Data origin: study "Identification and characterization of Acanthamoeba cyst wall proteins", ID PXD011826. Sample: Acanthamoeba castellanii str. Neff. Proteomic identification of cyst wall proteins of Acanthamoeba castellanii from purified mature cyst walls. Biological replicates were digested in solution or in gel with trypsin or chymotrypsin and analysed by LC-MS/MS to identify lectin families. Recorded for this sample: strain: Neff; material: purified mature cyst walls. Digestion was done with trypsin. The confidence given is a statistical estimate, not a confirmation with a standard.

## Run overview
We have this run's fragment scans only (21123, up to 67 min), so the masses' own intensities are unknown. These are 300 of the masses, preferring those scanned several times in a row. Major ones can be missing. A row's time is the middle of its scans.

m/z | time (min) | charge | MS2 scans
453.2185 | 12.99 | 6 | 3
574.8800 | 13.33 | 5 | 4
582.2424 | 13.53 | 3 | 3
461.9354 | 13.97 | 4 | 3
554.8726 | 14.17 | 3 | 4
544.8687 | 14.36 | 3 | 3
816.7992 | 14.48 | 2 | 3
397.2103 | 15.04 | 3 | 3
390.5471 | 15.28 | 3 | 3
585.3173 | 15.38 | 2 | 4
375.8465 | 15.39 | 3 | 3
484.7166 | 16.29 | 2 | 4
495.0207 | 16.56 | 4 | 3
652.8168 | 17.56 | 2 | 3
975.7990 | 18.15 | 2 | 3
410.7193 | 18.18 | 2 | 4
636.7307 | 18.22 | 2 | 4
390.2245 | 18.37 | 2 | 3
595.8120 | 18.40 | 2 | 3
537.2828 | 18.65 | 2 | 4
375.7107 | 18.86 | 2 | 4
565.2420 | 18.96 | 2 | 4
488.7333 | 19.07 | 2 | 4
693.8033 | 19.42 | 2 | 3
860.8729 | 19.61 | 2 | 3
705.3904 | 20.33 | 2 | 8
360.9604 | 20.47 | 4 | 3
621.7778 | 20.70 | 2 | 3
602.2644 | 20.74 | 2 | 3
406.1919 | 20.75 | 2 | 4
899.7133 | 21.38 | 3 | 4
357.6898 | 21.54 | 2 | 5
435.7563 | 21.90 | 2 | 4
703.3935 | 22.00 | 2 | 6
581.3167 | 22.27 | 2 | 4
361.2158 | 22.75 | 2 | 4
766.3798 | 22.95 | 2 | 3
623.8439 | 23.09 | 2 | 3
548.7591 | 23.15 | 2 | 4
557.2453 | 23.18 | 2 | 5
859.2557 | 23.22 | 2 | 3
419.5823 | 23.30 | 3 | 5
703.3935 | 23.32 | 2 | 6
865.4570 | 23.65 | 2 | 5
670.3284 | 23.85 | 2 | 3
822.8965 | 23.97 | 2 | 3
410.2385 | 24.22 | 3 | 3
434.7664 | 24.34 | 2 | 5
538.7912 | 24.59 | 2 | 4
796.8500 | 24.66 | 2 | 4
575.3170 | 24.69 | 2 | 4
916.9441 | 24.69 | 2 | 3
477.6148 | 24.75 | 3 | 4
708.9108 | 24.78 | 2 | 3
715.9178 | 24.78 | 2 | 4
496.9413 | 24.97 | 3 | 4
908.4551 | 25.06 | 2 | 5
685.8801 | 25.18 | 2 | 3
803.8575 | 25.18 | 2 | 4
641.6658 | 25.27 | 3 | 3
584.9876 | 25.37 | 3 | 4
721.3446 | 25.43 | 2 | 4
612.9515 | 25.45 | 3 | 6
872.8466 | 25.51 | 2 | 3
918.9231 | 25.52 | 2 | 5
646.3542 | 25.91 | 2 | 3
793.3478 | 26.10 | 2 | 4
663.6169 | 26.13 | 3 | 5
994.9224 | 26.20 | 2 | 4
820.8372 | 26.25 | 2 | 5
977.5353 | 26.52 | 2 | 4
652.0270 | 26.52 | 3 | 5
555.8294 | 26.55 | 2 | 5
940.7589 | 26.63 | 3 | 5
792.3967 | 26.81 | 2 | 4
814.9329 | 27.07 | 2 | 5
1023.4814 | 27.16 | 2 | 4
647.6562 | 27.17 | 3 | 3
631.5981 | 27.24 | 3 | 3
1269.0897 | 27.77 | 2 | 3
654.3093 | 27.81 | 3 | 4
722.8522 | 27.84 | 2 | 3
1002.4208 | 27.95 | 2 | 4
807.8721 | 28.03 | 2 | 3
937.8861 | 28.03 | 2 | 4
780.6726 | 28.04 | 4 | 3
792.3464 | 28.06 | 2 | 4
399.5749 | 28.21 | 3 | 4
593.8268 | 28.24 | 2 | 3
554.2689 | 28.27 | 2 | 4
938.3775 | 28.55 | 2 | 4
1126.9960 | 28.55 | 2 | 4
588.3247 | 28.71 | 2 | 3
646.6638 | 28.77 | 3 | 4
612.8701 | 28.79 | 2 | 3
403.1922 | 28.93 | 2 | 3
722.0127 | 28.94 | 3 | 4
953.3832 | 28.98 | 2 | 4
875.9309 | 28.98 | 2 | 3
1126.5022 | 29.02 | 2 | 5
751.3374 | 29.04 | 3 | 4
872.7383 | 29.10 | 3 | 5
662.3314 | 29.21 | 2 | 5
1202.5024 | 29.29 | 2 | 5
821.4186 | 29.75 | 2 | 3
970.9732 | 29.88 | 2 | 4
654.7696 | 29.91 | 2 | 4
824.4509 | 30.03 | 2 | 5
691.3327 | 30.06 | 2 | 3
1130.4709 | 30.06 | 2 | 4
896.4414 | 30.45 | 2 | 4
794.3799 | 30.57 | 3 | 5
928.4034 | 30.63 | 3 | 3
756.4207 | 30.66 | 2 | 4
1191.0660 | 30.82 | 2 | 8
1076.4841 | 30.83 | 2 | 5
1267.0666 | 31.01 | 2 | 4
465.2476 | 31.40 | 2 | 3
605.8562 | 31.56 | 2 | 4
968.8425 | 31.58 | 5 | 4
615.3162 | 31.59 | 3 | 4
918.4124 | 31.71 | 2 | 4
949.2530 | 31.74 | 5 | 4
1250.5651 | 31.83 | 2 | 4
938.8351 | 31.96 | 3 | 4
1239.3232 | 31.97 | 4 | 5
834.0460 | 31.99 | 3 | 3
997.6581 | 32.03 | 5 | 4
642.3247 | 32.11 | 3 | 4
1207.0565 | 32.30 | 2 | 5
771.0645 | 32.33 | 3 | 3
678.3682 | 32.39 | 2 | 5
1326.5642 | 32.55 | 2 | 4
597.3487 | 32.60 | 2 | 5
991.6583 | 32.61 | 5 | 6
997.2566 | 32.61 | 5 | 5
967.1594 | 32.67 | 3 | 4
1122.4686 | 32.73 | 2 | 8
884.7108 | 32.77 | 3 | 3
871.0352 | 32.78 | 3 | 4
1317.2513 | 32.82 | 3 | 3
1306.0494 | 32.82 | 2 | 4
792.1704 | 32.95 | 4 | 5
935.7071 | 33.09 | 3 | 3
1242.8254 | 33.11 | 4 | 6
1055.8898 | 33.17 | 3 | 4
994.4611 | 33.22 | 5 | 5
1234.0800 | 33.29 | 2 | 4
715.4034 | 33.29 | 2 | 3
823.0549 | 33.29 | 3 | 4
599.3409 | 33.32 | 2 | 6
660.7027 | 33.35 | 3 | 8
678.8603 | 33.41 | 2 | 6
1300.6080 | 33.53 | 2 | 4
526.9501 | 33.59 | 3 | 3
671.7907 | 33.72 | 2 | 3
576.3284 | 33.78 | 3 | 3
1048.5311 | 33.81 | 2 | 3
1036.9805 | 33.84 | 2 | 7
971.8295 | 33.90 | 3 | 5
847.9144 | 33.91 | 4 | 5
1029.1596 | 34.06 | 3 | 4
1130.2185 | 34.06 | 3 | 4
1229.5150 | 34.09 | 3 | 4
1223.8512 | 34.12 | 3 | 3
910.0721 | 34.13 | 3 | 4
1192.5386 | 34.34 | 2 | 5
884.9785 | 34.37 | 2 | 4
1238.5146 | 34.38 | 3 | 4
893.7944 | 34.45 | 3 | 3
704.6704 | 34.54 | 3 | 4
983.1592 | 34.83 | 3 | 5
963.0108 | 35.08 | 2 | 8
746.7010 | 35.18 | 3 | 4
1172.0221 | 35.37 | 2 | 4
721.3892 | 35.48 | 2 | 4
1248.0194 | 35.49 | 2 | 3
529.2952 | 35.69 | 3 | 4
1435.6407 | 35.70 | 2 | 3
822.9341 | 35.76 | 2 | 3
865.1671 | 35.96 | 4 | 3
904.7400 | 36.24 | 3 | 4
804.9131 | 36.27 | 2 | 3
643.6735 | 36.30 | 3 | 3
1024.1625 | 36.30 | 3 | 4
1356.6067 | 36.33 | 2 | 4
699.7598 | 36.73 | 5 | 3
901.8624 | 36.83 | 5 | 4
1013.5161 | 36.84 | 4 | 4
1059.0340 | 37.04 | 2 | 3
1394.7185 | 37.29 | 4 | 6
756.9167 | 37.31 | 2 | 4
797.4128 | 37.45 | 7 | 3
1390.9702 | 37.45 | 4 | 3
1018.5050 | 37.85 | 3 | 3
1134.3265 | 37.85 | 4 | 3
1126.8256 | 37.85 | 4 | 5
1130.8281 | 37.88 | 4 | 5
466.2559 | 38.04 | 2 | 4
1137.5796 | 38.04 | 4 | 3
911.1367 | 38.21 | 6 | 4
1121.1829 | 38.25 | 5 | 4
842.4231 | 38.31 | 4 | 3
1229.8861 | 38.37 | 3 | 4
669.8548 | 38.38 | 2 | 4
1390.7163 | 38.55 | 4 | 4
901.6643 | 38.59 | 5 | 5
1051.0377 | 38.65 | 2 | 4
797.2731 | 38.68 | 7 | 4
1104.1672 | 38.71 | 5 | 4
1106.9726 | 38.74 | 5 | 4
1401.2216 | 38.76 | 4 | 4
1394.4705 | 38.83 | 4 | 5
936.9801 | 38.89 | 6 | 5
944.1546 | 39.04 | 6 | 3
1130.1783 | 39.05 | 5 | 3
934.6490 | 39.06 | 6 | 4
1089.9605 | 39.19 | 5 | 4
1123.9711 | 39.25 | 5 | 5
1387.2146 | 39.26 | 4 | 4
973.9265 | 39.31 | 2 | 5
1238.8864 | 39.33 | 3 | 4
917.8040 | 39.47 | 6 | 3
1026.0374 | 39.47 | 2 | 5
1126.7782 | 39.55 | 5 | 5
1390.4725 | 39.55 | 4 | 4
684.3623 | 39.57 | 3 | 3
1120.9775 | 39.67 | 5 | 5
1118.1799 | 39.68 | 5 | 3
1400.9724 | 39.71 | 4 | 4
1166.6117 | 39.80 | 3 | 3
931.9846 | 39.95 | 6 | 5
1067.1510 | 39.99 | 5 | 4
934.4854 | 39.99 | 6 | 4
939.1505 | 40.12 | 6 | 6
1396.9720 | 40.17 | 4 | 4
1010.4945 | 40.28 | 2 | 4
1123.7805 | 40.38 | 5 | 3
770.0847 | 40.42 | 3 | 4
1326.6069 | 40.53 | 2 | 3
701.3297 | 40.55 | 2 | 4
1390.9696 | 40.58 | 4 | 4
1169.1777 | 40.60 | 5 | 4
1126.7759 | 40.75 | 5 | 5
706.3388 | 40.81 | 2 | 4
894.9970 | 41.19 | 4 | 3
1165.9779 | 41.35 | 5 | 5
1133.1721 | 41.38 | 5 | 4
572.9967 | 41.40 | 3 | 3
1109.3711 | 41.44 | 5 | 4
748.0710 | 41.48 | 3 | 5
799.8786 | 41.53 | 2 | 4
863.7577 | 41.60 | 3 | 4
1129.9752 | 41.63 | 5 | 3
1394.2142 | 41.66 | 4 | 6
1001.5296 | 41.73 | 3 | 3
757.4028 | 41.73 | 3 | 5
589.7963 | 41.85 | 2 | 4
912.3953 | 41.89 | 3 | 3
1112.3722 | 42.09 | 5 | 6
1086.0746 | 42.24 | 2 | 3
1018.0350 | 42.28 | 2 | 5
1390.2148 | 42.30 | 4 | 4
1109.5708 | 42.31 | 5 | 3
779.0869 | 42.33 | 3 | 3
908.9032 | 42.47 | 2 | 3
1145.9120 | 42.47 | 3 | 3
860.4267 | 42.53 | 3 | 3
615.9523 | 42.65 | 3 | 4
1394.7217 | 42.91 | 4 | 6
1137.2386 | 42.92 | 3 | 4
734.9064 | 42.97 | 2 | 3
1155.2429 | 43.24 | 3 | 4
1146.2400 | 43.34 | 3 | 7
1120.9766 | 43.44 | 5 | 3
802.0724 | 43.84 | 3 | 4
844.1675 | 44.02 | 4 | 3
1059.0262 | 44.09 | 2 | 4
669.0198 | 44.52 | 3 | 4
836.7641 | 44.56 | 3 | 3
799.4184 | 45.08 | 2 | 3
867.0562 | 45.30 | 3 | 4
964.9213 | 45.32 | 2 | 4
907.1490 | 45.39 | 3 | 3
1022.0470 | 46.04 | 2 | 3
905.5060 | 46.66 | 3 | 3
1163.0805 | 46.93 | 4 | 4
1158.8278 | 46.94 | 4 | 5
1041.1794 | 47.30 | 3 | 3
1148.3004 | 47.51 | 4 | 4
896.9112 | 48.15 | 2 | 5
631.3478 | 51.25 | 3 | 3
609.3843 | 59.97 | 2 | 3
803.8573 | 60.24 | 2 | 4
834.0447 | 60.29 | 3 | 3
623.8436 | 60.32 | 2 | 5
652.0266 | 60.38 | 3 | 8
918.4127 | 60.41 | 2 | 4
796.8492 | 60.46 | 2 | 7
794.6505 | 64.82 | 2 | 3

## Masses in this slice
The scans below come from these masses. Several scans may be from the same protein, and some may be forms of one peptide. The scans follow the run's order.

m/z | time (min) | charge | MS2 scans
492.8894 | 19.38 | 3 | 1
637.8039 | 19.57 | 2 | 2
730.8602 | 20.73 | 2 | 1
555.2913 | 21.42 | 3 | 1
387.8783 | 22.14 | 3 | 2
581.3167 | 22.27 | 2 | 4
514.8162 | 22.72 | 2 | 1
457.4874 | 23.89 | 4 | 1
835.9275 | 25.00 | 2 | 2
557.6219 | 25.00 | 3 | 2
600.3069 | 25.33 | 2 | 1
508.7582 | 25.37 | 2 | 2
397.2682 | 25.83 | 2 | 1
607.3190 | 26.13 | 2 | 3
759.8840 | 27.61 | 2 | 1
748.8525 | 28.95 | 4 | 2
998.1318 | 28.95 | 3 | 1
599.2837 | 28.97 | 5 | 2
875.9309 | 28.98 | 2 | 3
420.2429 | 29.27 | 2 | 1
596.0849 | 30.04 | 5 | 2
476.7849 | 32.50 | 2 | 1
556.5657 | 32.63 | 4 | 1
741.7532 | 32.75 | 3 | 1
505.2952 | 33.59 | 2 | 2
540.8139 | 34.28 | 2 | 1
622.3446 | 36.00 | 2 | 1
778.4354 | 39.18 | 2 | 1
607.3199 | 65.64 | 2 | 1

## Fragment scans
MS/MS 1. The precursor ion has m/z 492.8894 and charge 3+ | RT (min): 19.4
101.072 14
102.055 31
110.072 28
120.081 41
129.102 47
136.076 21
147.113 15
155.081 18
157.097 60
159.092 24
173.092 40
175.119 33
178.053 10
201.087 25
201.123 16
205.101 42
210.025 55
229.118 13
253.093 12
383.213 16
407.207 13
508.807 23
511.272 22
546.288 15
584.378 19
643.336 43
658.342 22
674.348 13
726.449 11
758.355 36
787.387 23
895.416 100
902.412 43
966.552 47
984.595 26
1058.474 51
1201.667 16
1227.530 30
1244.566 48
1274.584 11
Annotation:
175.119	y1 +R
407.207	y3 +MT
643.336	y5 +HV
758.355	y6 +D
895.416	y7 +H
1058.474	y8 +Y
1244.566	y9 +W
1227.530	y9-NH3
205.101	a2
110.072	immonium H
136.076	immonium Y
159.092	immonium W
Ranking:
1) TMWYHDHVMTR [99%]
From: Twinarginine translocation pathway protein, putative (ACA1_068450, L8HFQ2)

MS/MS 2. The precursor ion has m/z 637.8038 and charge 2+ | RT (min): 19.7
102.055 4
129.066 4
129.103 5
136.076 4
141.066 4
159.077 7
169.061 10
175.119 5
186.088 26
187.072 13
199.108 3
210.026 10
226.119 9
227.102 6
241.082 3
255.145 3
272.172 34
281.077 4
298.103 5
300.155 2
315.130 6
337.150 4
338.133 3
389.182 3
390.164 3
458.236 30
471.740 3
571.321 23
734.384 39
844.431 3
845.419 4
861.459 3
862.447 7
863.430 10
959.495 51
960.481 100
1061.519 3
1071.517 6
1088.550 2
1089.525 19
Annotation:
175.119	y1 +R
272.172	y2 +P
458.236	y4 +GE
571.321	y5 +L
734.384	y6 +Y
862.447	y7 +Q
959.495	y8 +P
187.072	b2 +GE
255.145	y2-NH3
844.431	y7-H2O
845.419	y7-NH3
471.740	y8-NH3++
1071.517	y9-NH3
169.061	b2-H2O
298.103	b3-H2O
159.077	a2
199.108	internal EP-CO
226.119	internal PQ
227.102	internal EP
300.155	internal LGE
389.182	internal PQY
102.055	immonium E
136.076	immonium Y
Ranking:
1) GEEPQYLGEPR [99%]
From: Twinarginine translocation pathway protein, putative (ACA1_068450, L8HFQ2)

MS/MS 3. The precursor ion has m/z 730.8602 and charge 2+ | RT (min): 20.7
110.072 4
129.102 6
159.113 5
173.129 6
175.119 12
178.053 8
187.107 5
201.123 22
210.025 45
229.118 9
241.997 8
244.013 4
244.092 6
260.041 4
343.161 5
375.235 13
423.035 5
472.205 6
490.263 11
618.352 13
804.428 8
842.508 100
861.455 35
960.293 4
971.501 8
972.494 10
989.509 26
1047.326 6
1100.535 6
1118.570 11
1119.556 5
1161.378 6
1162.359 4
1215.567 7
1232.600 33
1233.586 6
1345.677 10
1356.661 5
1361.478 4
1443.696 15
Annotation:
175.119	y1 +R
375.235	y3 +TV
490.263	y4 +D
618.352	y5 +K
804.428	y6 +W
861.455	y7 +G
989.509	y8 +Q
1118.570	y9 +E
1232.600	y10 +N
1345.677	y11 +L
229.118	b2 +DL
343.161	b3 +N
472.205	b4 +E
971.501	y8-H2O
972.494	y8-NH3
1100.535	y9-H2O
1215.567	y10-NH3
201.123	a2
244.092	internal NE
Ranking:
1) DLNEQGWKDTVR [99%]
From: Twinarginine translocation pathway protein, putative (ACA1_068450, L8HFQ2)

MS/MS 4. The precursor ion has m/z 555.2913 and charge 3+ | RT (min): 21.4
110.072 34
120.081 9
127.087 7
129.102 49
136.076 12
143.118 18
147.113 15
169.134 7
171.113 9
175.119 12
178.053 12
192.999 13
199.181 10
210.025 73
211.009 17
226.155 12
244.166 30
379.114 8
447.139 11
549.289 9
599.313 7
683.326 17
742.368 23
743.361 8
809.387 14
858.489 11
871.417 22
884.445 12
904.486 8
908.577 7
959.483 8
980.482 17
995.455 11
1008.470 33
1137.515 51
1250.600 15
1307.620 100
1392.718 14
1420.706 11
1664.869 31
Annotation:
147.113	y1 +K
244.166	y2 +P
742.368	b6
871.417	b7 +E
1008.470	b8 +H
1137.515	b9 +E
1250.600	b10 +L
1307.620	b11 +G
1420.706	b12 +L
129.102	y1-H2O
226.155	y2-H2O
904.486	y8-H2O
199.181	a2
980.482	a8
1392.718	a12
549.289	parent-H2O+++
143.118	internal LG-CO
171.113	internal LG
110.072	immonium H
Ranking:
1) LLRDEDEHELGLPK [99%]
From: Twinarginine translocation pathway protein, putative (ACA1_068450, L8HFQ2)

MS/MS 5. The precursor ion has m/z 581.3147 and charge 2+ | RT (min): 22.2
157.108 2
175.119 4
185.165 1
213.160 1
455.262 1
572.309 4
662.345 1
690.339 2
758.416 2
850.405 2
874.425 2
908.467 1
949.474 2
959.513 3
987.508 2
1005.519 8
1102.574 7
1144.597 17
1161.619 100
Annotation:
175.119	y1 +R
908.467	y7
1005.519	y8 +P
690.339	b5
874.425	b7 +PS
987.508	b8 +L
157.108	y1-H2O
455.262	y4-NH3
662.345	a5
959.513	a8
572.309	parent-H2O++
1161.619	parent
Ranking:
1) RPYC[+57.0215]IPSLR [90%]
From: Twinarginine translocation pathway protein, putative (ACA1_068450, L8HFQ2)

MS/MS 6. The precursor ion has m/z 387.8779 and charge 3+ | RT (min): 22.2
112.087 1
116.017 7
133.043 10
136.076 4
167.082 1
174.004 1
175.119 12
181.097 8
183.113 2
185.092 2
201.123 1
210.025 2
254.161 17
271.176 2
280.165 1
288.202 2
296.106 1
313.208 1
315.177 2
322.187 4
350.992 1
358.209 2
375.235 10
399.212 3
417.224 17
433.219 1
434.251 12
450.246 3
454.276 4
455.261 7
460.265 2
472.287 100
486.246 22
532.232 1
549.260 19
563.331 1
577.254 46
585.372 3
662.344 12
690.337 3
Annotation:
175.119	y1 +R
288.202	y2 +L
375.235	y3 +S
472.287	y4 +P
585.372	y5 +I
254.161	b2 +RP
417.224	b3 +Y
577.254	b4 +C[+57.0215]
690.337	b5 +I
271.176	y2-NH3
358.209	y3-NH3
454.276	y4-H2O
455.261	y4-NH3
399.212	b3-H2O
549.260	a4
662.344	a5
167.082	internal PS-H2O
183.113	internal SL-H2O
185.092	internal PS
201.123	internal SL
112.087	immonium R-NH3
133.043	immonium C(cam)
136.076	immonium Y
Ranking:
1) RPYC[+57.0215]IPSLR [99%]
From: Twinarginine translocation pathway protein, putative (ACA1_068450, L8HFQ2)

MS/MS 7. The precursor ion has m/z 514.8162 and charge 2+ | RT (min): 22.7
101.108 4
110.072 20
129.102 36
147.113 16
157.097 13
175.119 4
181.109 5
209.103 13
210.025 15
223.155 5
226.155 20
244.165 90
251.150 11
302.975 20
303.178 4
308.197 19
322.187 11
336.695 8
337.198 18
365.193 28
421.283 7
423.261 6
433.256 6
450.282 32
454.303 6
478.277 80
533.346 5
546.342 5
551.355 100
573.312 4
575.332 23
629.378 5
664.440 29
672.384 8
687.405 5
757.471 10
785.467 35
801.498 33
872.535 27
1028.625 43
Annotation:
147.113	y1 +K
244.165	y2 +P
454.303	y4 +PL
551.355	y5 +P
664.440	y6 +L
801.498	y7 +H
872.535	y8 +A
157.097	b2 +GV
365.193	b4 +AH
478.277	b5 +L
575.332	b6 +P
672.384	b7 +P
336.695	b7++
785.467	b8 +L
226.155	y2-H2O
129.102	a2
337.198	a4
450.282	a5
757.471	a8
1028.625	parent
181.109	internal AH-CO
209.103	internal AH
223.155	internal HL-CO
251.150	internal HL
308.197	internal LPP
322.187	internal AHL
421.283	internal LPPL
101.108	immonium K
110.072	immonium H
Ranking:
1) GVAHLPPLPK [99%]
From: Twinarginine translocation pathway protein, putative (ACA1_068450, L8HFQ2)

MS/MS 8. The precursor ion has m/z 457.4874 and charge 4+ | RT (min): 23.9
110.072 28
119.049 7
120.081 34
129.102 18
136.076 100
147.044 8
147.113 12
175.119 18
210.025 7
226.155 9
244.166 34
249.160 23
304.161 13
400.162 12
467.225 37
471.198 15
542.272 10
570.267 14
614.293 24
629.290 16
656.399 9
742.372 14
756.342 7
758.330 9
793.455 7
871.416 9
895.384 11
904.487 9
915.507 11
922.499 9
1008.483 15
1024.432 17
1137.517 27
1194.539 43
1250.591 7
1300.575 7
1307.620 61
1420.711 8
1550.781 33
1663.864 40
Relative to scan 4, the neutral mass is about 163.07 Da heavier. Shared peaks include that scan's y1 and y2. Shifted by that mass: that scan's b9 to 1300.575 (b10 here).
Annotation:
147.113	y1 +K
244.166	y2 +P
656.399	y6
793.455	y7 +H
922.499	y8 +E
1550.781	y13
1663.864	y14 +L
1300.575	b10
129.102	y1-H2O
226.155	y2-H2O
904.487	y8-H2O
249.160	a2
110.072	immonium H
136.076	immonium Y
Ranking:
1) YLLRDEDEHELGLPK [99%]
From: Twinarginine translocation pathway protein, putative (ACA1_068450, L8HFQ2)

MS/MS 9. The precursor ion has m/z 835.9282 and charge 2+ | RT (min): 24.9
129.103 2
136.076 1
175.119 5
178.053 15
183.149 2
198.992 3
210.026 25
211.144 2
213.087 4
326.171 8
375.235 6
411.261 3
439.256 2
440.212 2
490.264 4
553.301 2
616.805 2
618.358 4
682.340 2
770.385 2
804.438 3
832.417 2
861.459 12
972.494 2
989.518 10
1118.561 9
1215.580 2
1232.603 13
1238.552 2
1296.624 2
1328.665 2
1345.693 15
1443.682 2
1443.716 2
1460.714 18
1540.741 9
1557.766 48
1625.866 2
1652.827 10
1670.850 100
Compared with scan 3, this peptide measures about 210.14 Da heavier. Recurring here: scan 3's y4, y5, y6, y7, y8, y9, y10 and y11. Moved by the same mass: scan 3's b2 to 439.256 (b4 here), b3 to 553.301 (b5 here), b4 to 682.340 (b6 here).
Annotation:
175.119	y1 +R
375.235	y3 +TV
490.264	y4 +D
618.358	y5 +K
804.438	y6 +W
861.459	y7 +G
989.518	y8 +Q
1118.561	y9 +E
1232.603	y10 +N
616.805	y10++
1345.693	y11 +L
1460.714	y12 +D
1557.766	y13 +P
211.144	b2 +LP
326.171	b3 +D
439.256	b4 +L
553.301	b5 +N
682.340	b6 +E
1296.624	b11
972.494	y8-NH3
1215.580	y10-NH3
1328.665	y11-NH3
1443.682	y12-NH3
1540.741	y13-NH3
770.385	y13-H2O++
183.149	a2
411.261	a4
1670.850	parent
213.087	internal PD
440.212	internal PDLN
Ranking:
1) LPDLNEQGWKDTVR [99%]
From: Twinarginine translocation pathway protein, putative (ACA1_068450, L8HFQ2)

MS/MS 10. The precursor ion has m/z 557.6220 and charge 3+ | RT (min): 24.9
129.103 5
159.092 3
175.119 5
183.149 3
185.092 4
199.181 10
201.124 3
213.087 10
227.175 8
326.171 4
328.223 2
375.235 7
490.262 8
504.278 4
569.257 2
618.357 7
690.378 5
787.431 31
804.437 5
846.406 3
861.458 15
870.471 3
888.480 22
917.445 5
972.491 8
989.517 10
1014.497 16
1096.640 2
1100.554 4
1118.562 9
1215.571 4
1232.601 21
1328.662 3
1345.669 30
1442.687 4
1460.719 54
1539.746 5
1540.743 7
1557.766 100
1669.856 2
Same neutral mass as scan 9, at another charge and at about the same time. Recurring here: that scan's y5, y6, y7, y8, y9, y10, y12 and y13.
Annotation:
175.119	y1 +R
375.235	y3 +TV
490.262	y4 +D
618.357	y5 +K
804.437	y6 +W
861.458	y7 +G
989.517	y8 +Q
1118.562	y9 +E
1232.601	y10 +N
1460.719	y12 +DL
1557.766	y13 +P
326.171	b3 +LPD
972.491	y8-NH3
1100.554	y9-H2O
1215.571	y10-NH3
1328.662	y11-NH3
1539.746	y13-H2O
1540.743	y13-NH3
183.149	a2
185.092	internal PD-CO
201.124	internal TV
213.087	internal PD
569.257	internal PDLNE
159.092	immonium W
Ranking:
1) LPDLNEQGWKDTVR [99%]
From: Twinarginine translocation pathway protein, putative (ACA1_068450, L8HFQ2)
Looks chimeric with: LITPSVISER/2 at m/z 557.83, with b2 227.175, b3 328.223, y4 504.278, y6 690.378, y7 787.431, y8 888.480

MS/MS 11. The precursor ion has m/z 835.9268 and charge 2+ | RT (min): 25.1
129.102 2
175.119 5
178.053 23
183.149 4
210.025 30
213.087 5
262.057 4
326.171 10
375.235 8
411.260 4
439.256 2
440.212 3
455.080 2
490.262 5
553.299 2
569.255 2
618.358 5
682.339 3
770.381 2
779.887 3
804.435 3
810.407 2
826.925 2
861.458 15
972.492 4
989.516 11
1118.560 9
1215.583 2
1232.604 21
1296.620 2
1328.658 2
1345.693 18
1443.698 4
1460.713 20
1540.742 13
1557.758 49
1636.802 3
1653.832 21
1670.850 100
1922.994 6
The same precursor as scan 9 and at about the same time. Shared peaks include that scan's y6, y7, y8, y9, y10, y11, y12 and y13.
Annotation:
175.119	y1 +R
375.235	y3 +TV
490.262	y4 +D
618.358	y5 +K
804.435	y6 +W
861.458	y7 +G
989.516	y8 +Q
1118.560	y9 +E
1232.604	y10 +N
1345.693	y11 +L
1460.713	y12 +D
1557.758	y13 +P
326.171	b3 +LPD
439.256	b4 +L
553.299	b5 +N
682.339	b6 +E
810.407	b7 +Q
1296.620	b11
972.492	y8-NH3
1215.583	y10-NH3
1328.658	y11-NH3
1443.698	y12-NH3
1540.742	y13-NH3
770.381	y13-H2O++
183.149	a2
411.260	a4
826.925	parent-H2O++
1670.850	parent
213.087	internal PD
440.212	internal PDLN
569.255	internal PDLNE
Ranking:
1) LPDLNEQGWKDTVR [99%]
From: Twinarginine translocation pathway protein, putative (ACA1_068450, L8HFQ2)

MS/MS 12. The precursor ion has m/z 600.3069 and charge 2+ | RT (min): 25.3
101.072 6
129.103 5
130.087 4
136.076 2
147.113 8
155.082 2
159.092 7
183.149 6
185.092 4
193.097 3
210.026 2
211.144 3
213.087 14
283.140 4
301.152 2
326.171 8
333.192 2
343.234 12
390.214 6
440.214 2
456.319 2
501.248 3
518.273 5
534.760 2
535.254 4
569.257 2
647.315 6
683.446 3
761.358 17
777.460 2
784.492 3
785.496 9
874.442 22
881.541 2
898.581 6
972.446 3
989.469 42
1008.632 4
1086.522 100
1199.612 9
Compared with scan 11, this peptide measures about 471.24 Da lighter. Recurring here: scan 11's b3. Shifted by that mass: that scan's y5 to 147.113 (y1 here), y6 to 333.192 (y2 here), y7 to 390.214 (y3 here), y8 to 518.273 (y4 here), y9 to 647.315 (y5 here).
Annotation:
147.113	y1 +K
333.192	y2 +W
390.214	y3 +G
518.273	y4 +Q
647.315	y5 +E
761.358	y6 +N
874.442	y7 +L
989.469	y8 +D
1086.522	y9 +P
211.144	b2 +LP
326.171	b3 +D
129.103	y1-H2O
130.087	y1-NH3
501.248	y4-NH3
972.446	y8-NH3
534.760	y9-H2O++
535.254	y9-NH3++
183.149	a2
1199.612	parent
185.092	internal PD-CO
213.087	internal PD
440.214	internal PDLN
569.257	internal PDLNE
101.072	immonium Q
159.092	immonium W
Ranking:
1) LPDLNEQGWK [99%]
From: Twinarginine translocation pathway protein, putative (ACA1_068450, L8HFQ2)
Looks chimeric with: ATQLTGAVLPVK/2 at m/z 599.36, with b3 301.152, y3 343.234, y4 456.319, y7 683.446, y8 784.492

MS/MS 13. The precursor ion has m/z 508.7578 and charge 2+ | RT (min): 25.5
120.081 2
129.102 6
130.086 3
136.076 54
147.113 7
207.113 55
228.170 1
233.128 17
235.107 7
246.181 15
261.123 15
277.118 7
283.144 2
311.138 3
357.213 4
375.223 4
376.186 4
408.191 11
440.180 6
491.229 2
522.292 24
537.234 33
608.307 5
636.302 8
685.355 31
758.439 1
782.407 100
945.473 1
Annotation:
147.113	y1 +K
246.181	y2 +V
375.223	y3 +E
522.292	y4 +F
685.355	y5 +Y
782.407	y6 +P
945.473	y7 +Y
235.107	b2 +AY
129.102	y1-H2O
130.086	y1-NH3
228.170	y2-H2O
357.213	y3-H2O
207.113	a2
233.128	internal YP-CO
261.123	internal YP
277.118	internal FE
283.144	internal YF-CO
311.138	internal YF
376.186	internal FEV
408.191	internal PYF
440.180	internal YFE
537.234	internal PYFE
636.302	internal PYFEV
120.081	immonium F
136.076	immonium Y
Ranking:
1) AYPYFEVK [99%]
From: Twinarginine translocation pathway protein, putative (ACA1_068450, L8HFQ2)

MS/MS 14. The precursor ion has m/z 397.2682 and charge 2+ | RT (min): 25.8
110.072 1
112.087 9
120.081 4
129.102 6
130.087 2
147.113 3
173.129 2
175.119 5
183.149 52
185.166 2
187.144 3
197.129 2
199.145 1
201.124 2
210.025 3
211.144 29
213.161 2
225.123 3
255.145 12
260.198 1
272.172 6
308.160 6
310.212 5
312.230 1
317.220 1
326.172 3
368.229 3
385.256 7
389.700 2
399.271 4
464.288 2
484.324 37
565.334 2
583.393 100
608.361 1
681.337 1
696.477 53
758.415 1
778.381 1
Annotation:
175.119	y1 +R
272.172	y2 +P
385.256	y3 +L
484.324	y4 +V
583.393	y5 +V
696.477	y6 +L
211.144	b2 +PL
310.212	b3 +V
255.145	y2-NH3
368.229	y3-NH3
183.149	a2
185.166	internal LV-CO
199.145	internal VV
213.161	internal LV
312.230	internal LVV
112.087	immonium R-NH3
Ranking:
1) PLVVLPR [99%]
From: Twinarginine translocation pathway protein, putative (ACA1_068450, L8HFQ2)

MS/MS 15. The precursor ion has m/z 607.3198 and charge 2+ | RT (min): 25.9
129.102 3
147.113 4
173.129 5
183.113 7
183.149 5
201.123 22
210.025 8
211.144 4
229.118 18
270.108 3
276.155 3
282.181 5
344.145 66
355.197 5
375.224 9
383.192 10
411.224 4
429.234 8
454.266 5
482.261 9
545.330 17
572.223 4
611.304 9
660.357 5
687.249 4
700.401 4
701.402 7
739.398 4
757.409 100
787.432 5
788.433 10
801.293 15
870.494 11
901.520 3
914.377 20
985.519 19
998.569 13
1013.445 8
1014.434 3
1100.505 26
Annotation:
147.113	y1 +K
276.155	y2 +E
375.224	y3 +V
545.330	y5 +GL
660.357	y6 +D
757.409	y7 +P
870.494	y8 +L
985.519	y9 +D
229.118	b2 +LD
344.145	b3 +D
129.102	y1-H2O
739.398	y7-H2O
201.123	a2
183.149	internal LP-CO
211.144	internal LP
270.108	internal PDG
383.192	internal LPDG
482.261	internal PDGLV
611.304	internal PDGLVE
Ranking:
1) LDDLPDGLVEK [99%]
From: Twinarginine translocation pathway protein, putative (ACA1_068450, L8HFQ2)

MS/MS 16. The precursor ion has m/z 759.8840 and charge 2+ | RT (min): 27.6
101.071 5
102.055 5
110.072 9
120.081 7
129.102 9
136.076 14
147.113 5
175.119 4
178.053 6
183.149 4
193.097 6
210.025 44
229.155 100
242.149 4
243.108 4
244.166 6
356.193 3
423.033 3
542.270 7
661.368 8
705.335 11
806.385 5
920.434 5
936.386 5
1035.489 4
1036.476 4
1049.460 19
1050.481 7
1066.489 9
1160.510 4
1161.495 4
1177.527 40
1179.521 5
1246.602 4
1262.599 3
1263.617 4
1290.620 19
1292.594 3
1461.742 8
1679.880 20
Annotation:
229.155	y2 +PL
242.149	b2 +IQ
542.270	b4 +YH
705.335	b5 +Y
806.385	b6 +T
920.434	b7 +N
1049.460	b8 +E
1177.527	b9 +Q
1290.620	b10 +L
1160.510	b9-NH3
101.071	immonium Q
102.055	immonium E
110.072	immonium H
136.076	immonium Y
Ranking:
1) IQYHYTNEQLPL [99%]
From: Twinarginine translocation pathway protein, putative (ACA1_068450, L8HFQ2)

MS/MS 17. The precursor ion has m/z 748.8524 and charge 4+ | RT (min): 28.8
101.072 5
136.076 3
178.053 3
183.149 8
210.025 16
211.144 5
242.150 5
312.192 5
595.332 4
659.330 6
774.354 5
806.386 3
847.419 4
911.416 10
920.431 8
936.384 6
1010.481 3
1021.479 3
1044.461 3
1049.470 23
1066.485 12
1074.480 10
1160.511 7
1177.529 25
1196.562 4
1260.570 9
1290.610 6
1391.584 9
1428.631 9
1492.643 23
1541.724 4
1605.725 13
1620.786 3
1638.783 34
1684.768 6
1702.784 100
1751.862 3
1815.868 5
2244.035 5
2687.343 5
Relative to scan 16, this peptide measures about 1473.63 Da heavier. Recurring here: scan 16's b2, b6, b7, b8, b9 and b10. Moved by the same mass: scan 16's y2 to 1702.784 (y13 here).
Annotation:
659.330	y5
774.354	y6 +D
911.416	y7 +H
1074.480	y8 +Y
1492.643	y11 +TMW
1605.725	y12 +L
1702.784	y13 +P
1815.868	y14 +L
242.150	b2 +IQ
806.386	b6
920.431	b7 +N
1049.470	b8 +E
1177.529	b9 +Q
1290.610	b10 +L
595.332	y5-CH4SO
847.419	y7-CH4SO
1010.481	y8-CH4SO
1196.562	y9-CH4SO
1541.724	y12-CH4SO
1638.783	y13-CH4SO
1684.768	y13-H2O
1751.862	y14-CH4SO
1160.511	b9-NH3
1021.479	a8
183.149	internal LP-CO
211.144	internal LP
312.192	internal PLT
101.072	immonium Q
136.076	immonium Y
Ranking:
1) IQYHYTNEQLPLTMWYHDHVM[+15.9949]TR [99%]
From: Twinarginine translocation pathway protein, putative (ACA1_068450, L8HFQ2)

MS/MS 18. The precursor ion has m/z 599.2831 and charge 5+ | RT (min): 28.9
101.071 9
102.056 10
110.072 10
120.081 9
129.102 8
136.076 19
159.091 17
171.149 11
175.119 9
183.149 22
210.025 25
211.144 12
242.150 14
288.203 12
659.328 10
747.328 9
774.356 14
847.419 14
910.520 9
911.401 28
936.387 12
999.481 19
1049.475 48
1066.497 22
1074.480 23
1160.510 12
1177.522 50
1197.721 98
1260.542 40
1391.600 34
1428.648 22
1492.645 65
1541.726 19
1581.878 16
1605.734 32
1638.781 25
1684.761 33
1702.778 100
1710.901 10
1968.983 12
Same neutral mass as scan 17, in a different charge state and at about the same time. The peaks in common include that scan's b8, b9, y5, y6, y8, y11, y12 and y13.
Annotation:
175.119	y1 +R
659.328	y5
774.356	y6 +D
1074.480	y8 +YH
1260.542	y9 +W
1391.600	y10 +M
1492.645	y11 +T
1605.734	y12 +L
1702.778	y13 +P
242.150	b2 +IQ
1049.475	b8
1177.522	b9 +Q
847.419	y7-CH4SO
1428.648	y11-CH4SO
1541.726	y12-CH4SO
1638.781	y13-CH4SO
1684.761	y13-H2O
1160.510	b9-NH3
183.149	internal LP-CO
211.144	internal LP
101.071	immonium Q
102.056	immonium E
110.072	immonium H
136.076	immonium Y
159.091	immonium W
Ranking:
1) IQYHYTNEQLPLTMWYHDHVM[+15.9949]TR [99%]
From: Twinarginine translocation pathway protein, putative (ACA1_068450, L8HFQ2)

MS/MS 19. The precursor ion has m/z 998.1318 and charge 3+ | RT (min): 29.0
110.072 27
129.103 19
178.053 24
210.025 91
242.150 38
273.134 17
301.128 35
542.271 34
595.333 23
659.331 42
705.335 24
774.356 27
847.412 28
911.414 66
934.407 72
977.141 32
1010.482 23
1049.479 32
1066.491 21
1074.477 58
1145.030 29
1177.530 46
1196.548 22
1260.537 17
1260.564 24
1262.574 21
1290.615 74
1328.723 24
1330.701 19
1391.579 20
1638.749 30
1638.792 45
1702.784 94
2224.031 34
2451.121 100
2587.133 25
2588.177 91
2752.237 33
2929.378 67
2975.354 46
The same neutral mass as scan 18, in a different charge state and at about the same time. The peaks in common include that scan's b2, b9, y5, y6, y8, y9 and y13.
Annotation:
659.331	y5
774.356	y6 +D
911.414	y7 +H
1074.477	y8 +Y
1260.564	y9 +W
1702.784	y13
2451.121	y19
2588.177	y20 +H
242.150	b2 +IQ
542.271	b4 +YH
705.335	b5 +Y
1177.530	b9
1290.615	b10 +L
595.333	y5-CH4SO
847.412	y7-CH4SO
1010.482	y8-CH4SO
1638.792	y13-CH4SO
273.134	internal YH-CO
301.128	internal YH
110.072	immonium H
Ranking:
1) IQYHYTNEQLPLTMWYHDHVM[+15.9949]TR [99%]
From: Twinarginine translocation pathway protein, putative (ACA1_068450, L8HFQ2)

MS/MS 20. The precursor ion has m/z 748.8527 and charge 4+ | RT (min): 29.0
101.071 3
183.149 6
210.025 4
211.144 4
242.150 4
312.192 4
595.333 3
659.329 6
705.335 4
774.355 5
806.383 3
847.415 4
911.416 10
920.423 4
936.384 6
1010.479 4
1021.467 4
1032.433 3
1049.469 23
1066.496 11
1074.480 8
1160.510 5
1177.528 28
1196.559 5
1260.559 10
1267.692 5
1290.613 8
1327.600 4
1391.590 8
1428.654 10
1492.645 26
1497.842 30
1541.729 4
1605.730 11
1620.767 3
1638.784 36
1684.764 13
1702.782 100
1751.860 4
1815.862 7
The same precursor as scan 17 and at about the same time. Shared peaks include scan 17's y5, y6, y7, y8, y11, y12, y13 and y14.
Annotation:
659.329	y5
774.355	y6 +D
911.416	y7 +H
1074.480	y8 +Y
1260.559	y9 +W
1391.590	y10 +M
1492.645	y11 +T
1605.730	y12 +L
1702.782	y13 +P
1815.862	y14 +L
242.150	b2 +IQ
705.335	b5 +YHY
806.383	b6 +T
920.423	b7 +N
1049.469	b8 +E
1177.528	b9 +Q
1290.613	b10 +L
595.333	y5-CH4SO
847.415	y7-CH4SO
1010.479	y8-CH4SO
1196.559	y9-CH4SO
1327.600	y10-CH4SO
1428.654	y11-CH4SO
1541.729	y12-CH4SO
1638.784	y13-CH4SO
1684.764	y13-H2O
1751.860	y14-CH4SO
1032.433	b8-NH3
1160.510	b9-NH3
1021.467	a8
183.149	internal LP-CO
211.144	internal LP
312.192	internal PLT
101.071	immonium Q
Ranking:
1) IQYHYTNEQLPLTMWYHDHVM[+15.9949]TR [99%]
From: Twinarginine translocation pathway protein, putative (ACA1_068450, L8HFQ2)

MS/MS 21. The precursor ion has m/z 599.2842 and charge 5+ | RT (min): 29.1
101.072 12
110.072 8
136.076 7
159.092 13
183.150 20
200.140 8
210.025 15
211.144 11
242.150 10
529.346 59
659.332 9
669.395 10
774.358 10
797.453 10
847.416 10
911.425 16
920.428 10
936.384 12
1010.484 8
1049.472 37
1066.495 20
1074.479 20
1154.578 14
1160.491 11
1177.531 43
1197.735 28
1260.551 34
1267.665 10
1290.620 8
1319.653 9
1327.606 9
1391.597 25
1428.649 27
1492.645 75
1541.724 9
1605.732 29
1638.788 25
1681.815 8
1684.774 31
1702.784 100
The same neutral mass as scan 20, in a different charge state and at about the same time. Recurring here: scan 20's y6, y7, y8, y9, y10, y11, y12 and y13.
Annotation:
659.332	y5
774.358	y6 +D
911.425	y7 +H
1074.479	y8 +Y
1260.551	y9 +W
1391.597	y10 +M
1492.645	y11 +T
1605.732	y12 +L
1702.784	y13 +P
242.150	b2 +IQ
920.428	b7
1049.472	b8 +E
1177.531	b9 +Q
1290.620	b10 +L
847.416	y7-CH4SO
1010.484	y8-CH4SO
1327.606	y10-CH4SO
1428.649	y11-CH4SO
1638.788	y13-CH4SO
1684.774	y13-H2O
183.150	internal LP-CO
211.144	internal LP
101.072	immonium Q
110.072	immonium H
136.076	immonium Y
159.092	immonium W
Ranking:
1) IQYHYTNEQLPLTMWYHDHVM[+15.9949]TR [99%]
From: Twinarginine translocation pathway protein, putative (ACA1_068450, L8HFQ2)

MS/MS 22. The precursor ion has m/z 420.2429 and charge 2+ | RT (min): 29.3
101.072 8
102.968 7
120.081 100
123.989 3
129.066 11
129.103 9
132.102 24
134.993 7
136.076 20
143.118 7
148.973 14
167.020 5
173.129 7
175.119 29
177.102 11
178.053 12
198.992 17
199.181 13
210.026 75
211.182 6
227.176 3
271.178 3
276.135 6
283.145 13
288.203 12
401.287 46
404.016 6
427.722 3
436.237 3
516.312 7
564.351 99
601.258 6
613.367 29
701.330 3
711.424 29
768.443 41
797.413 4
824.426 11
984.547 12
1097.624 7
Annotation:
175.119	y1 +R
288.203	y2 +L
401.287	y3 +L
564.351	y4 +Y
711.424	y5 +F
768.443	y6 +G
129.066	b2 +AG
276.135	b3 +F
271.178	y2-NH3
101.072	a2
199.181	internal LL-CO
227.176	internal LL
120.081	immonium F
136.076	immonium Y
Ranking:
1) AGFYLLR [99%]
From: Twinarginine translocation pathway protein, putative (ACA1_068450, L8HFQ2)

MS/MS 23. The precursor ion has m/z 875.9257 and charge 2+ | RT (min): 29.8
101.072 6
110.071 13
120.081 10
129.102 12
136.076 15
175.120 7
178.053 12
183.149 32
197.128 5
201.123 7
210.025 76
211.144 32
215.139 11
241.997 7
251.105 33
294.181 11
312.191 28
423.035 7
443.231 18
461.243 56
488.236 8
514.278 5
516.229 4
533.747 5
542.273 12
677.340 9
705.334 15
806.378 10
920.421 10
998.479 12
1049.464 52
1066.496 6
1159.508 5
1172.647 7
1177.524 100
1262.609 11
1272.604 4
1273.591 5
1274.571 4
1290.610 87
Against scan 16, the neutral mass is about 232.08 Da heavier. Shared peaks include that scan's b4, b5, b6, b7, b8, b9 and b10. Shifted by that mass: that scan's y2 to 461.243 (y4 here).
Annotation:
251.105	y2 +TM
461.243	y4 +PL
542.273	b4
705.334	b5 +Y
806.378	b6 +T
920.421	b7 +N
1049.464	b8 +E
1177.524	b9 +Q
1290.610	b10 +L
443.231	y4-H2O
516.229	b8-H2O++
1159.508	b9-H2O
1272.604	b10-H2O
1273.591	b10-NH3
514.278	a4
677.340	a5
1262.609	a10
183.149	internal LP-CO
197.128	internal LT-H2O
211.144	internal LP
215.139	internal LT
294.181	internal PLT-H2O
312.191	internal PLT
101.072	immonium Q
110.071	immonium H
136.076	immonium Y
Ranking:
1) IQYHYTNEQLPLTM [99%]
From: Twinarginine translocation pathway protein, putative (ACA1_068450, L8HFQ2)

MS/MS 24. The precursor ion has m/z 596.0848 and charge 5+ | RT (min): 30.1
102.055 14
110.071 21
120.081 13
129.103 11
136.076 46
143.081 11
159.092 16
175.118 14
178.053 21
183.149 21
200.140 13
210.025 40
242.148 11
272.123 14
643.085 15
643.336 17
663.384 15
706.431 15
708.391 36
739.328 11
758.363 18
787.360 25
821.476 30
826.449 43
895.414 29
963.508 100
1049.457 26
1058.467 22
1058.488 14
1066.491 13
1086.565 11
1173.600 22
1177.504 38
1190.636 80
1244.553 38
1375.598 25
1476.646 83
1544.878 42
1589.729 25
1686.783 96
Relative to scan 19, this peptide measures about 15.99 Da lighter. Recurring here: that scan's b2 and b9. Moved by the same mass: that scan's y5 to 643.336, y6 to 758.363, y7 to 895.414, y8 to 1058.488, y9 to 1244.553.
Annotation:
175.118	y1 +R
643.336	y5
758.363	y6 +D
895.414	y7 +H
1058.488	y8 +Y
1244.553	y9 +W
1375.598	y10 +M
1476.646	y11 +T
1589.729	y12 +L
1686.783	y13 +P
242.148	b2 +IQ
1049.457	b8
1177.504	b9 +Q
102.055	immonium E
110.071	immonium H
136.076	immonium Y
159.092	immonium W
Ranking:
1) IQYHYTNEQLPLTMWYHDHVMTR [99%]
From: Twinarginine translocation pathway protein, putative (ACA1_068450, L8HFQ2)

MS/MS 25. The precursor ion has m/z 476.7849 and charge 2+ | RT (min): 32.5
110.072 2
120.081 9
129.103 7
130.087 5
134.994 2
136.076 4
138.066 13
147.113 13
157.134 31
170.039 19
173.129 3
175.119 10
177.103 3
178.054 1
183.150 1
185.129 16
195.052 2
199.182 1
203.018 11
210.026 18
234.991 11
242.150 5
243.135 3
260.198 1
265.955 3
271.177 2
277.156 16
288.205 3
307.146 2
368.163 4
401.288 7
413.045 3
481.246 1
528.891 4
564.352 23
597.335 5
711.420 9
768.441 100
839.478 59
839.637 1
Relative to scan 22, the neutral mass is about 113.08 Da heavier. Recurring here: scan 22's y1, y2, y3, y4, y5 and y6. Shifted by that mass: that scan's b2 to 242.150 (b3 here).
Annotation:
175.119	y1 +R
288.205	y2 +L
401.288	y3 +L
564.352	y4 +Y
711.420	y5 +F
768.441	y6 +G
839.478	y7 +A
185.129	b2 +LA
242.150	b3 +G
271.177	y2-NH3
157.134	a2
277.156	internal YL
368.163	internal GFY
481.246	internal GFYL
120.081	immonium F
136.076	immonium Y
Ranking:
1) LAGFYLLR [99%]
From: Twinarginine translocation pathway protein, putative (ACA1_068450, L8HFQ2)

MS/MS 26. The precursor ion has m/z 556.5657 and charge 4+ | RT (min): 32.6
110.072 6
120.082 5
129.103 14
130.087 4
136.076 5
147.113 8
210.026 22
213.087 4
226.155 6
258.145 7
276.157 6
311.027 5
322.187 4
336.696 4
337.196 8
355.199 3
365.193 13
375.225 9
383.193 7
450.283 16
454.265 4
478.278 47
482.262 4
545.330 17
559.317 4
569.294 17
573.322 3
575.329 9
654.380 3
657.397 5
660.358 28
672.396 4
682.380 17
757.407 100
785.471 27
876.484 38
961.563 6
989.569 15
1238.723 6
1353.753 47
Against scan 15, the neutral mass is about 1009.61 Da heavier. Shared peaks include that scan's y1, y2, y3, y5, y6 and y7. Shifted by that mass: scan 15's b2 to 1238.723 (b12 here), b3 to 1353.753 (b13 here).
Annotation:
147.113	y1 +K
276.157	y2 +E
375.225	y3 +V
545.330	y5 +GL
660.358	y6 +D
757.407	y7 +P
365.193	b4
478.278	b5 +L
575.329	b6 +P
336.696	b7++ +P
785.471	b8 +L
1238.723	b12
1353.753	b13 +D
130.087	y1-NH3
258.145	y2-H2O
654.380	b7-H2O
129.103	a2
450.283	a5
213.087	internal PD
226.155	internal PK
322.187	internal AHL
383.193	internal LPDG
454.265	internal PKLD
482.262	internal PDGLV
569.294	internal PKLDD
682.380	internal PKLDDL
110.072	immonium H
Ranking:
1) GVAHLPPLPKLDDLPDGLVEK [99%]
From: Twinarginine translocation pathway protein, putative (ACA1_068450, L8HFQ2)

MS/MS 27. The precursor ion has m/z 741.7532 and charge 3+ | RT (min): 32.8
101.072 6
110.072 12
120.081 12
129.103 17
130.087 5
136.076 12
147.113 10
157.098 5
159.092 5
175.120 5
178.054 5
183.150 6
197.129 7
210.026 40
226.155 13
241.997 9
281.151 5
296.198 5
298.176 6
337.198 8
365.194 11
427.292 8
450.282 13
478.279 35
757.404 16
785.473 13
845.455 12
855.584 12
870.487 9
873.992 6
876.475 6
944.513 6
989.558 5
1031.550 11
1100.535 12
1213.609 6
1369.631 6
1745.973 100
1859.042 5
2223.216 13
The same neutral mass as scan 26, at another charge and at about the same time. The peaks in common include scan 26's b4, b5, b8, y1 and y7.
Annotation:
147.113	y1 +K
757.404	y7
870.487	y8 +L
1100.535	y10 +DD
1213.609	y11 +L
1745.973	y16
1859.042	y17 +L
157.098	b2 +GV
365.194	b4 +AH
478.279	b5 +L
785.473	b8 +PPL
130.087	y1-NH3
989.558	y18-H2O++
129.103	a2
337.198	a4
450.282	a5
226.155	internal PK
110.072	immonium H
Ranking:
1) GVAHLPPLPKLDDLPDGLVEK [90%]
From: Twinarginine translocation pathway protein, putative (ACA1_068450, L8HFQ2)

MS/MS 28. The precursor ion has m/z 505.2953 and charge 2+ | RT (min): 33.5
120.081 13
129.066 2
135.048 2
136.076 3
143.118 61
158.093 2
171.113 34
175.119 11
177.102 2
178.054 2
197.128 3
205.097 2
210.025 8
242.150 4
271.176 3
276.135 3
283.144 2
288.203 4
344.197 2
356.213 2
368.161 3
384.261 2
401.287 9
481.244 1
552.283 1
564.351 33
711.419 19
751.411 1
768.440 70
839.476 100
Compared with scan 25, this peptide measures about 57.02 Da heavier. The peaks in common include that scan's y1, y2, y3, y4, y5, y6 and y7. Shifted by that mass: that scan's b2 to 242.150 (b3 here).
Annotation:
175.119	y1 +R
288.203	y2 +L
401.287	y3 +L
564.351	y4 +Y
711.419	y5 +F
356.213	y5++
768.440	y6 +G
839.476	y7 +A
171.113	b2 +GL
242.150	b3 +A
158.093	y1-NH3
271.176	y2-NH3
384.261	y3-NH3
751.411	y6-NH3
143.118	a2
129.066	internal AG
177.102	internal GF-CO
205.097	internal GF
276.135	internal AGF
368.161	internal GFY
481.244	internal GFYL
120.081	immonium F
136.076	immonium Y
Ranking:
1) GLAGFYLLR [99%]
From: Twinarginine translocation pathway protein, putative (ACA1_068450, L8HFQ2)

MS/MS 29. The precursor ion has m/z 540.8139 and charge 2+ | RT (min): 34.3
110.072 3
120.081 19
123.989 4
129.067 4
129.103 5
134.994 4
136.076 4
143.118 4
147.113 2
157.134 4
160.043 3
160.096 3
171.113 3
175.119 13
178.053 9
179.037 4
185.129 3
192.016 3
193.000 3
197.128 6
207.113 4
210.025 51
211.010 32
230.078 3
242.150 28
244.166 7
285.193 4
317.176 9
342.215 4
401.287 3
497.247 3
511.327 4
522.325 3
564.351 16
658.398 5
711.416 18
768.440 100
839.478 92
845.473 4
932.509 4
Compared with scan 28, the neutral mass is about 71.04 Da heavier. Shared peaks include scan 28's y1, y3, y4, y5, y6 and y7. Moved by the same mass: scan 28's b2 to 242.150 (b3 here).
Annotation:
175.119	y1 +R
401.287	y3 +LL
564.351	y4 +Y
711.416	y5 +F
768.440	y6 +G
839.478	y7 +A
129.067	b2 +AG
242.150	b3 +L
143.118	internal GL-CO
157.134	internal LA-CO
171.113	internal GL
185.129	internal LA
120.081	immonium F
136.076	immonium Y
Ranking:
1) AGLAGFYLLR [99%]
From: Twinarginine translocation pathway protein, putative (ACA1_068450, L8HFQ2)

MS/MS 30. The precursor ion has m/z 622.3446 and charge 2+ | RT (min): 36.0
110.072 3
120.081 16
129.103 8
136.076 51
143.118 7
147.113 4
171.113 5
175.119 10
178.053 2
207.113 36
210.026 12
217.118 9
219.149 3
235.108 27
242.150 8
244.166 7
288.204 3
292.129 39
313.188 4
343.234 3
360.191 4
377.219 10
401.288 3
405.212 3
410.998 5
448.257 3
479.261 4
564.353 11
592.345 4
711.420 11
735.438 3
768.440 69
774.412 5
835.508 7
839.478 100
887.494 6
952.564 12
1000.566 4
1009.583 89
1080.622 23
Relative to scan 29, the neutral mass is about 163.06 Da heavier. The peaks in common include scan 29's y1, y3, y4, y5, y6 and y7. Shifted by that mass: that scan's b2 to 292.129 (b3 here), b3 to 405.212 (b4 here).
Annotation:
175.119	y1 +R
288.204	y2 +L
401.288	y3 +L
564.353	y4 +Y
711.420	y5 +F
768.440	y6 +G
839.478	y7 +A
952.564	y8 +L
1009.583	y9 +G
1080.622	y10 +A
235.108	b2 +YA
292.129	b3 +G
405.212	b4 +L
207.113	a2
377.219	a4
143.118	internal GL-CO
171.113	internal GL
242.150	internal AGL
313.188	internal AGLA
120.081	immonium F
136.076	immonium Y
Ranking:
1) YAGLAGFYLLR [99%]
From: Twinarginine translocation pathway protein, putative (ACA1_068450, L8HFQ2)

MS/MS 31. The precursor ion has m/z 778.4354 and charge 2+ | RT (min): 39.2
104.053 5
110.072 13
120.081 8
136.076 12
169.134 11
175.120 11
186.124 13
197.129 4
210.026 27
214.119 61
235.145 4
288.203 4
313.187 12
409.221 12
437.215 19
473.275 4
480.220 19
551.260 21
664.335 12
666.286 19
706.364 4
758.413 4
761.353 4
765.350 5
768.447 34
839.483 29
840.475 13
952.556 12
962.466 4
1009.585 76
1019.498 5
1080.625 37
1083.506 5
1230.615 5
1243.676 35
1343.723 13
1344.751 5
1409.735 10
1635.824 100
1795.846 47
Compared with scan 30, the neutral mass is about 312.18 Da heavier. Recurring here: scan 30's y1, y2, y6, y7, y8, y9 and y10.
Annotation:
175.120	y1 +R
288.203	y2 +L
768.447	y6
839.483	y7 +A
952.556	y8 +L
1009.585	y9 +G
1080.625	y10 +A
1243.676	y11 +Y
214.119	b2 +VN
313.187	b3 +V
186.124	a2
120.081	immonium F
136.076	immonium Y
Ranking:
1) VNVYAGLAGFYLLR [99%]
From: Twinarginine translocation pathway protein, putative (ACA1_068450, L8HFQ2)

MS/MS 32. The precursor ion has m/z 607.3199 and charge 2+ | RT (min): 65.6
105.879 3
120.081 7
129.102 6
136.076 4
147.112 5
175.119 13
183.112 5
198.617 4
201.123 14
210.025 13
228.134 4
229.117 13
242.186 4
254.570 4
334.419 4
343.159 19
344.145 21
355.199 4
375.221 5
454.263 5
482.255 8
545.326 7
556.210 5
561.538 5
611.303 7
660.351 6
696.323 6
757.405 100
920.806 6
The same precursor as scan 15, but 40 min later. The peaks in common include scan 15's b2, b3, y1, y3, y5, y6 and y7.
Annotation:
147.112	y1 +K
375.221	y3 +VE
545.326	y5 +GL
660.351	y6 +D
757.405	y7 +P
229.117	b2 +LD
344.145	b3 +D
129.102	y1-H2O
201.123	a2
482.255	internal PDGLV
611.303	internal PDGLVE
Ranking:
1) LDDLPDGLVEK [99%]
From: Twinarginine translocation pathway protein, putative (ACA1_068450, L8HFQ2)

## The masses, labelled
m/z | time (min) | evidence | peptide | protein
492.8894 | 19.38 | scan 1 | TMWYHDHVMTR | Twinarginine translocation pathway protein, putative (L8HFQ2)
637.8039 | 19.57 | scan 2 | GEEPQYLGEPR | Twinarginine translocation pathway protein, putative (L8HFQ2)
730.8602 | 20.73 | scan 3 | DLNEQGWKDTVR | Twinarginine translocation pathway protein, putative (L8HFQ2)
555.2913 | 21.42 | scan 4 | LLRDEDEHELGLPK | Twinarginine translocation pathway protein, putative (L8HFQ2)
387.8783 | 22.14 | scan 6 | RPYC[+57.0215]IPSLR | Twinarginine translocation pathway protein, putative (L8HFQ2)
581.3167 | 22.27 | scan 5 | RPYC[+57.0215]IPSLR | Twinarginine translocation pathway protein, putative (L8HFQ2)
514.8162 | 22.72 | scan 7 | GVAHLPPLPK | Twinarginine translocation pathway protein, putative (L8HFQ2)
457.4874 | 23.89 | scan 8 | YLLRDEDEHELGLPK | Twinarginine translocation pathway protein, putative (L8HFQ2)
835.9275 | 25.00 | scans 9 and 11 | LPDLNEQGWKDTVR | Twinarginine translocation pathway protein, putative (L8HFQ2)
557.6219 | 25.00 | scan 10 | LPDLNEQGWKDTVR | Twinarginine translocation pathway protein, putative (L8HFQ2)
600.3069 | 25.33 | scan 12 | LPDLNEQGWK | Twinarginine translocation pathway protein, putative (L8HFQ2)
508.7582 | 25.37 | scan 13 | AYPYFEVK | Twinarginine translocation pathway protein, putative (L8HFQ2)
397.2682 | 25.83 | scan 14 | PLVVLPR | Twinarginine translocation pathway protein, putative (L8HFQ2)
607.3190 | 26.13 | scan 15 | LDDLPDGLVEK | Twinarginine translocation pathway protein, putative (L8HFQ2)
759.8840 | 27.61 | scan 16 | IQYHYTNEQLPL | Twinarginine translocation pathway protein, putative (L8HFQ2)
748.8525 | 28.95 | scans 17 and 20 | IQYHYTNEQLPLTMWYHDHVM[+15.9949]TR | Twinarginine translocation pathway protein, putative (L8HFQ2)
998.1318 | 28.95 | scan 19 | IQYHYTNEQLPLTMWYHDHVM[+15.9949]TR | Twinarginine translocation pathway protein, putative (L8HFQ2)
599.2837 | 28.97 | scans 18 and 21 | IQYHYTNEQLPLTMWYHDHVM[+15.9949]TR | Twinarginine translocation pathway protein, putative (L8HFQ2)
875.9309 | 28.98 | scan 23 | IQYHYTNEQLPLTM | Twinarginine translocation pathway protein, putative (L8HFQ2)
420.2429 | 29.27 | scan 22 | AGFYLLR | Twinarginine translocation pathway protein, putative (L8HFQ2)
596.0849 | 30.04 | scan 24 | IQYHYTNEQLPLTMWYHDHVMTR | Twinarginine translocation pathway protein, putative (L8HFQ2)
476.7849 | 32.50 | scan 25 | LAGFYLLR | Twinarginine translocation pathway protein, putative (L8HFQ2)
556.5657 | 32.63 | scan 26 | GVAHLPPLPKLDDLPDGLVEK | Twinarginine translocation pathway protein, putative (L8HFQ2)
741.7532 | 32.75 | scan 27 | GVAHLPPLPKLDDLPDGLVEK | Twinarginine translocation pathway protein, putative (L8HFQ2)
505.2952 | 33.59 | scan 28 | GLAGFYLLR | Twinarginine translocation pathway protein, putative (L8HFQ2)
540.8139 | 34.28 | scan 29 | AGLAGFYLLR | Twinarginine translocation pathway protein, putative (L8HFQ2)
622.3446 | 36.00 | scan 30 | YAGLAGFYLLR | Twinarginine translocation pathway protein, putative (L8HFQ2)
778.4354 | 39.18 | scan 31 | VNVYAGLAGFYLLR | Twinarginine translocation pathway protein, putative (L8HFQ2)
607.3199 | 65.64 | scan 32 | LDDLPDGLVEK | Twinarginine translocation pathway protein, putative (L8HFQ2)

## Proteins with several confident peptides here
- Scans 1, 2, 3, 4, 5, 6, 7, 8, 9, 10, 11, 12, 13, 14, 15, 16, 17, 18, 19, 20, 21, 22, 23, 24, 25, 26, 27, 28, 29, 30, 31 and 32: 22 peptides of Twinarginine translocation pathway protein, putative (ACA1_068450, L8HFQ2). These scans cover residues 157-179, 182-206, 247-254, 360-389, 468-492 and 529-535 of its 588 residues.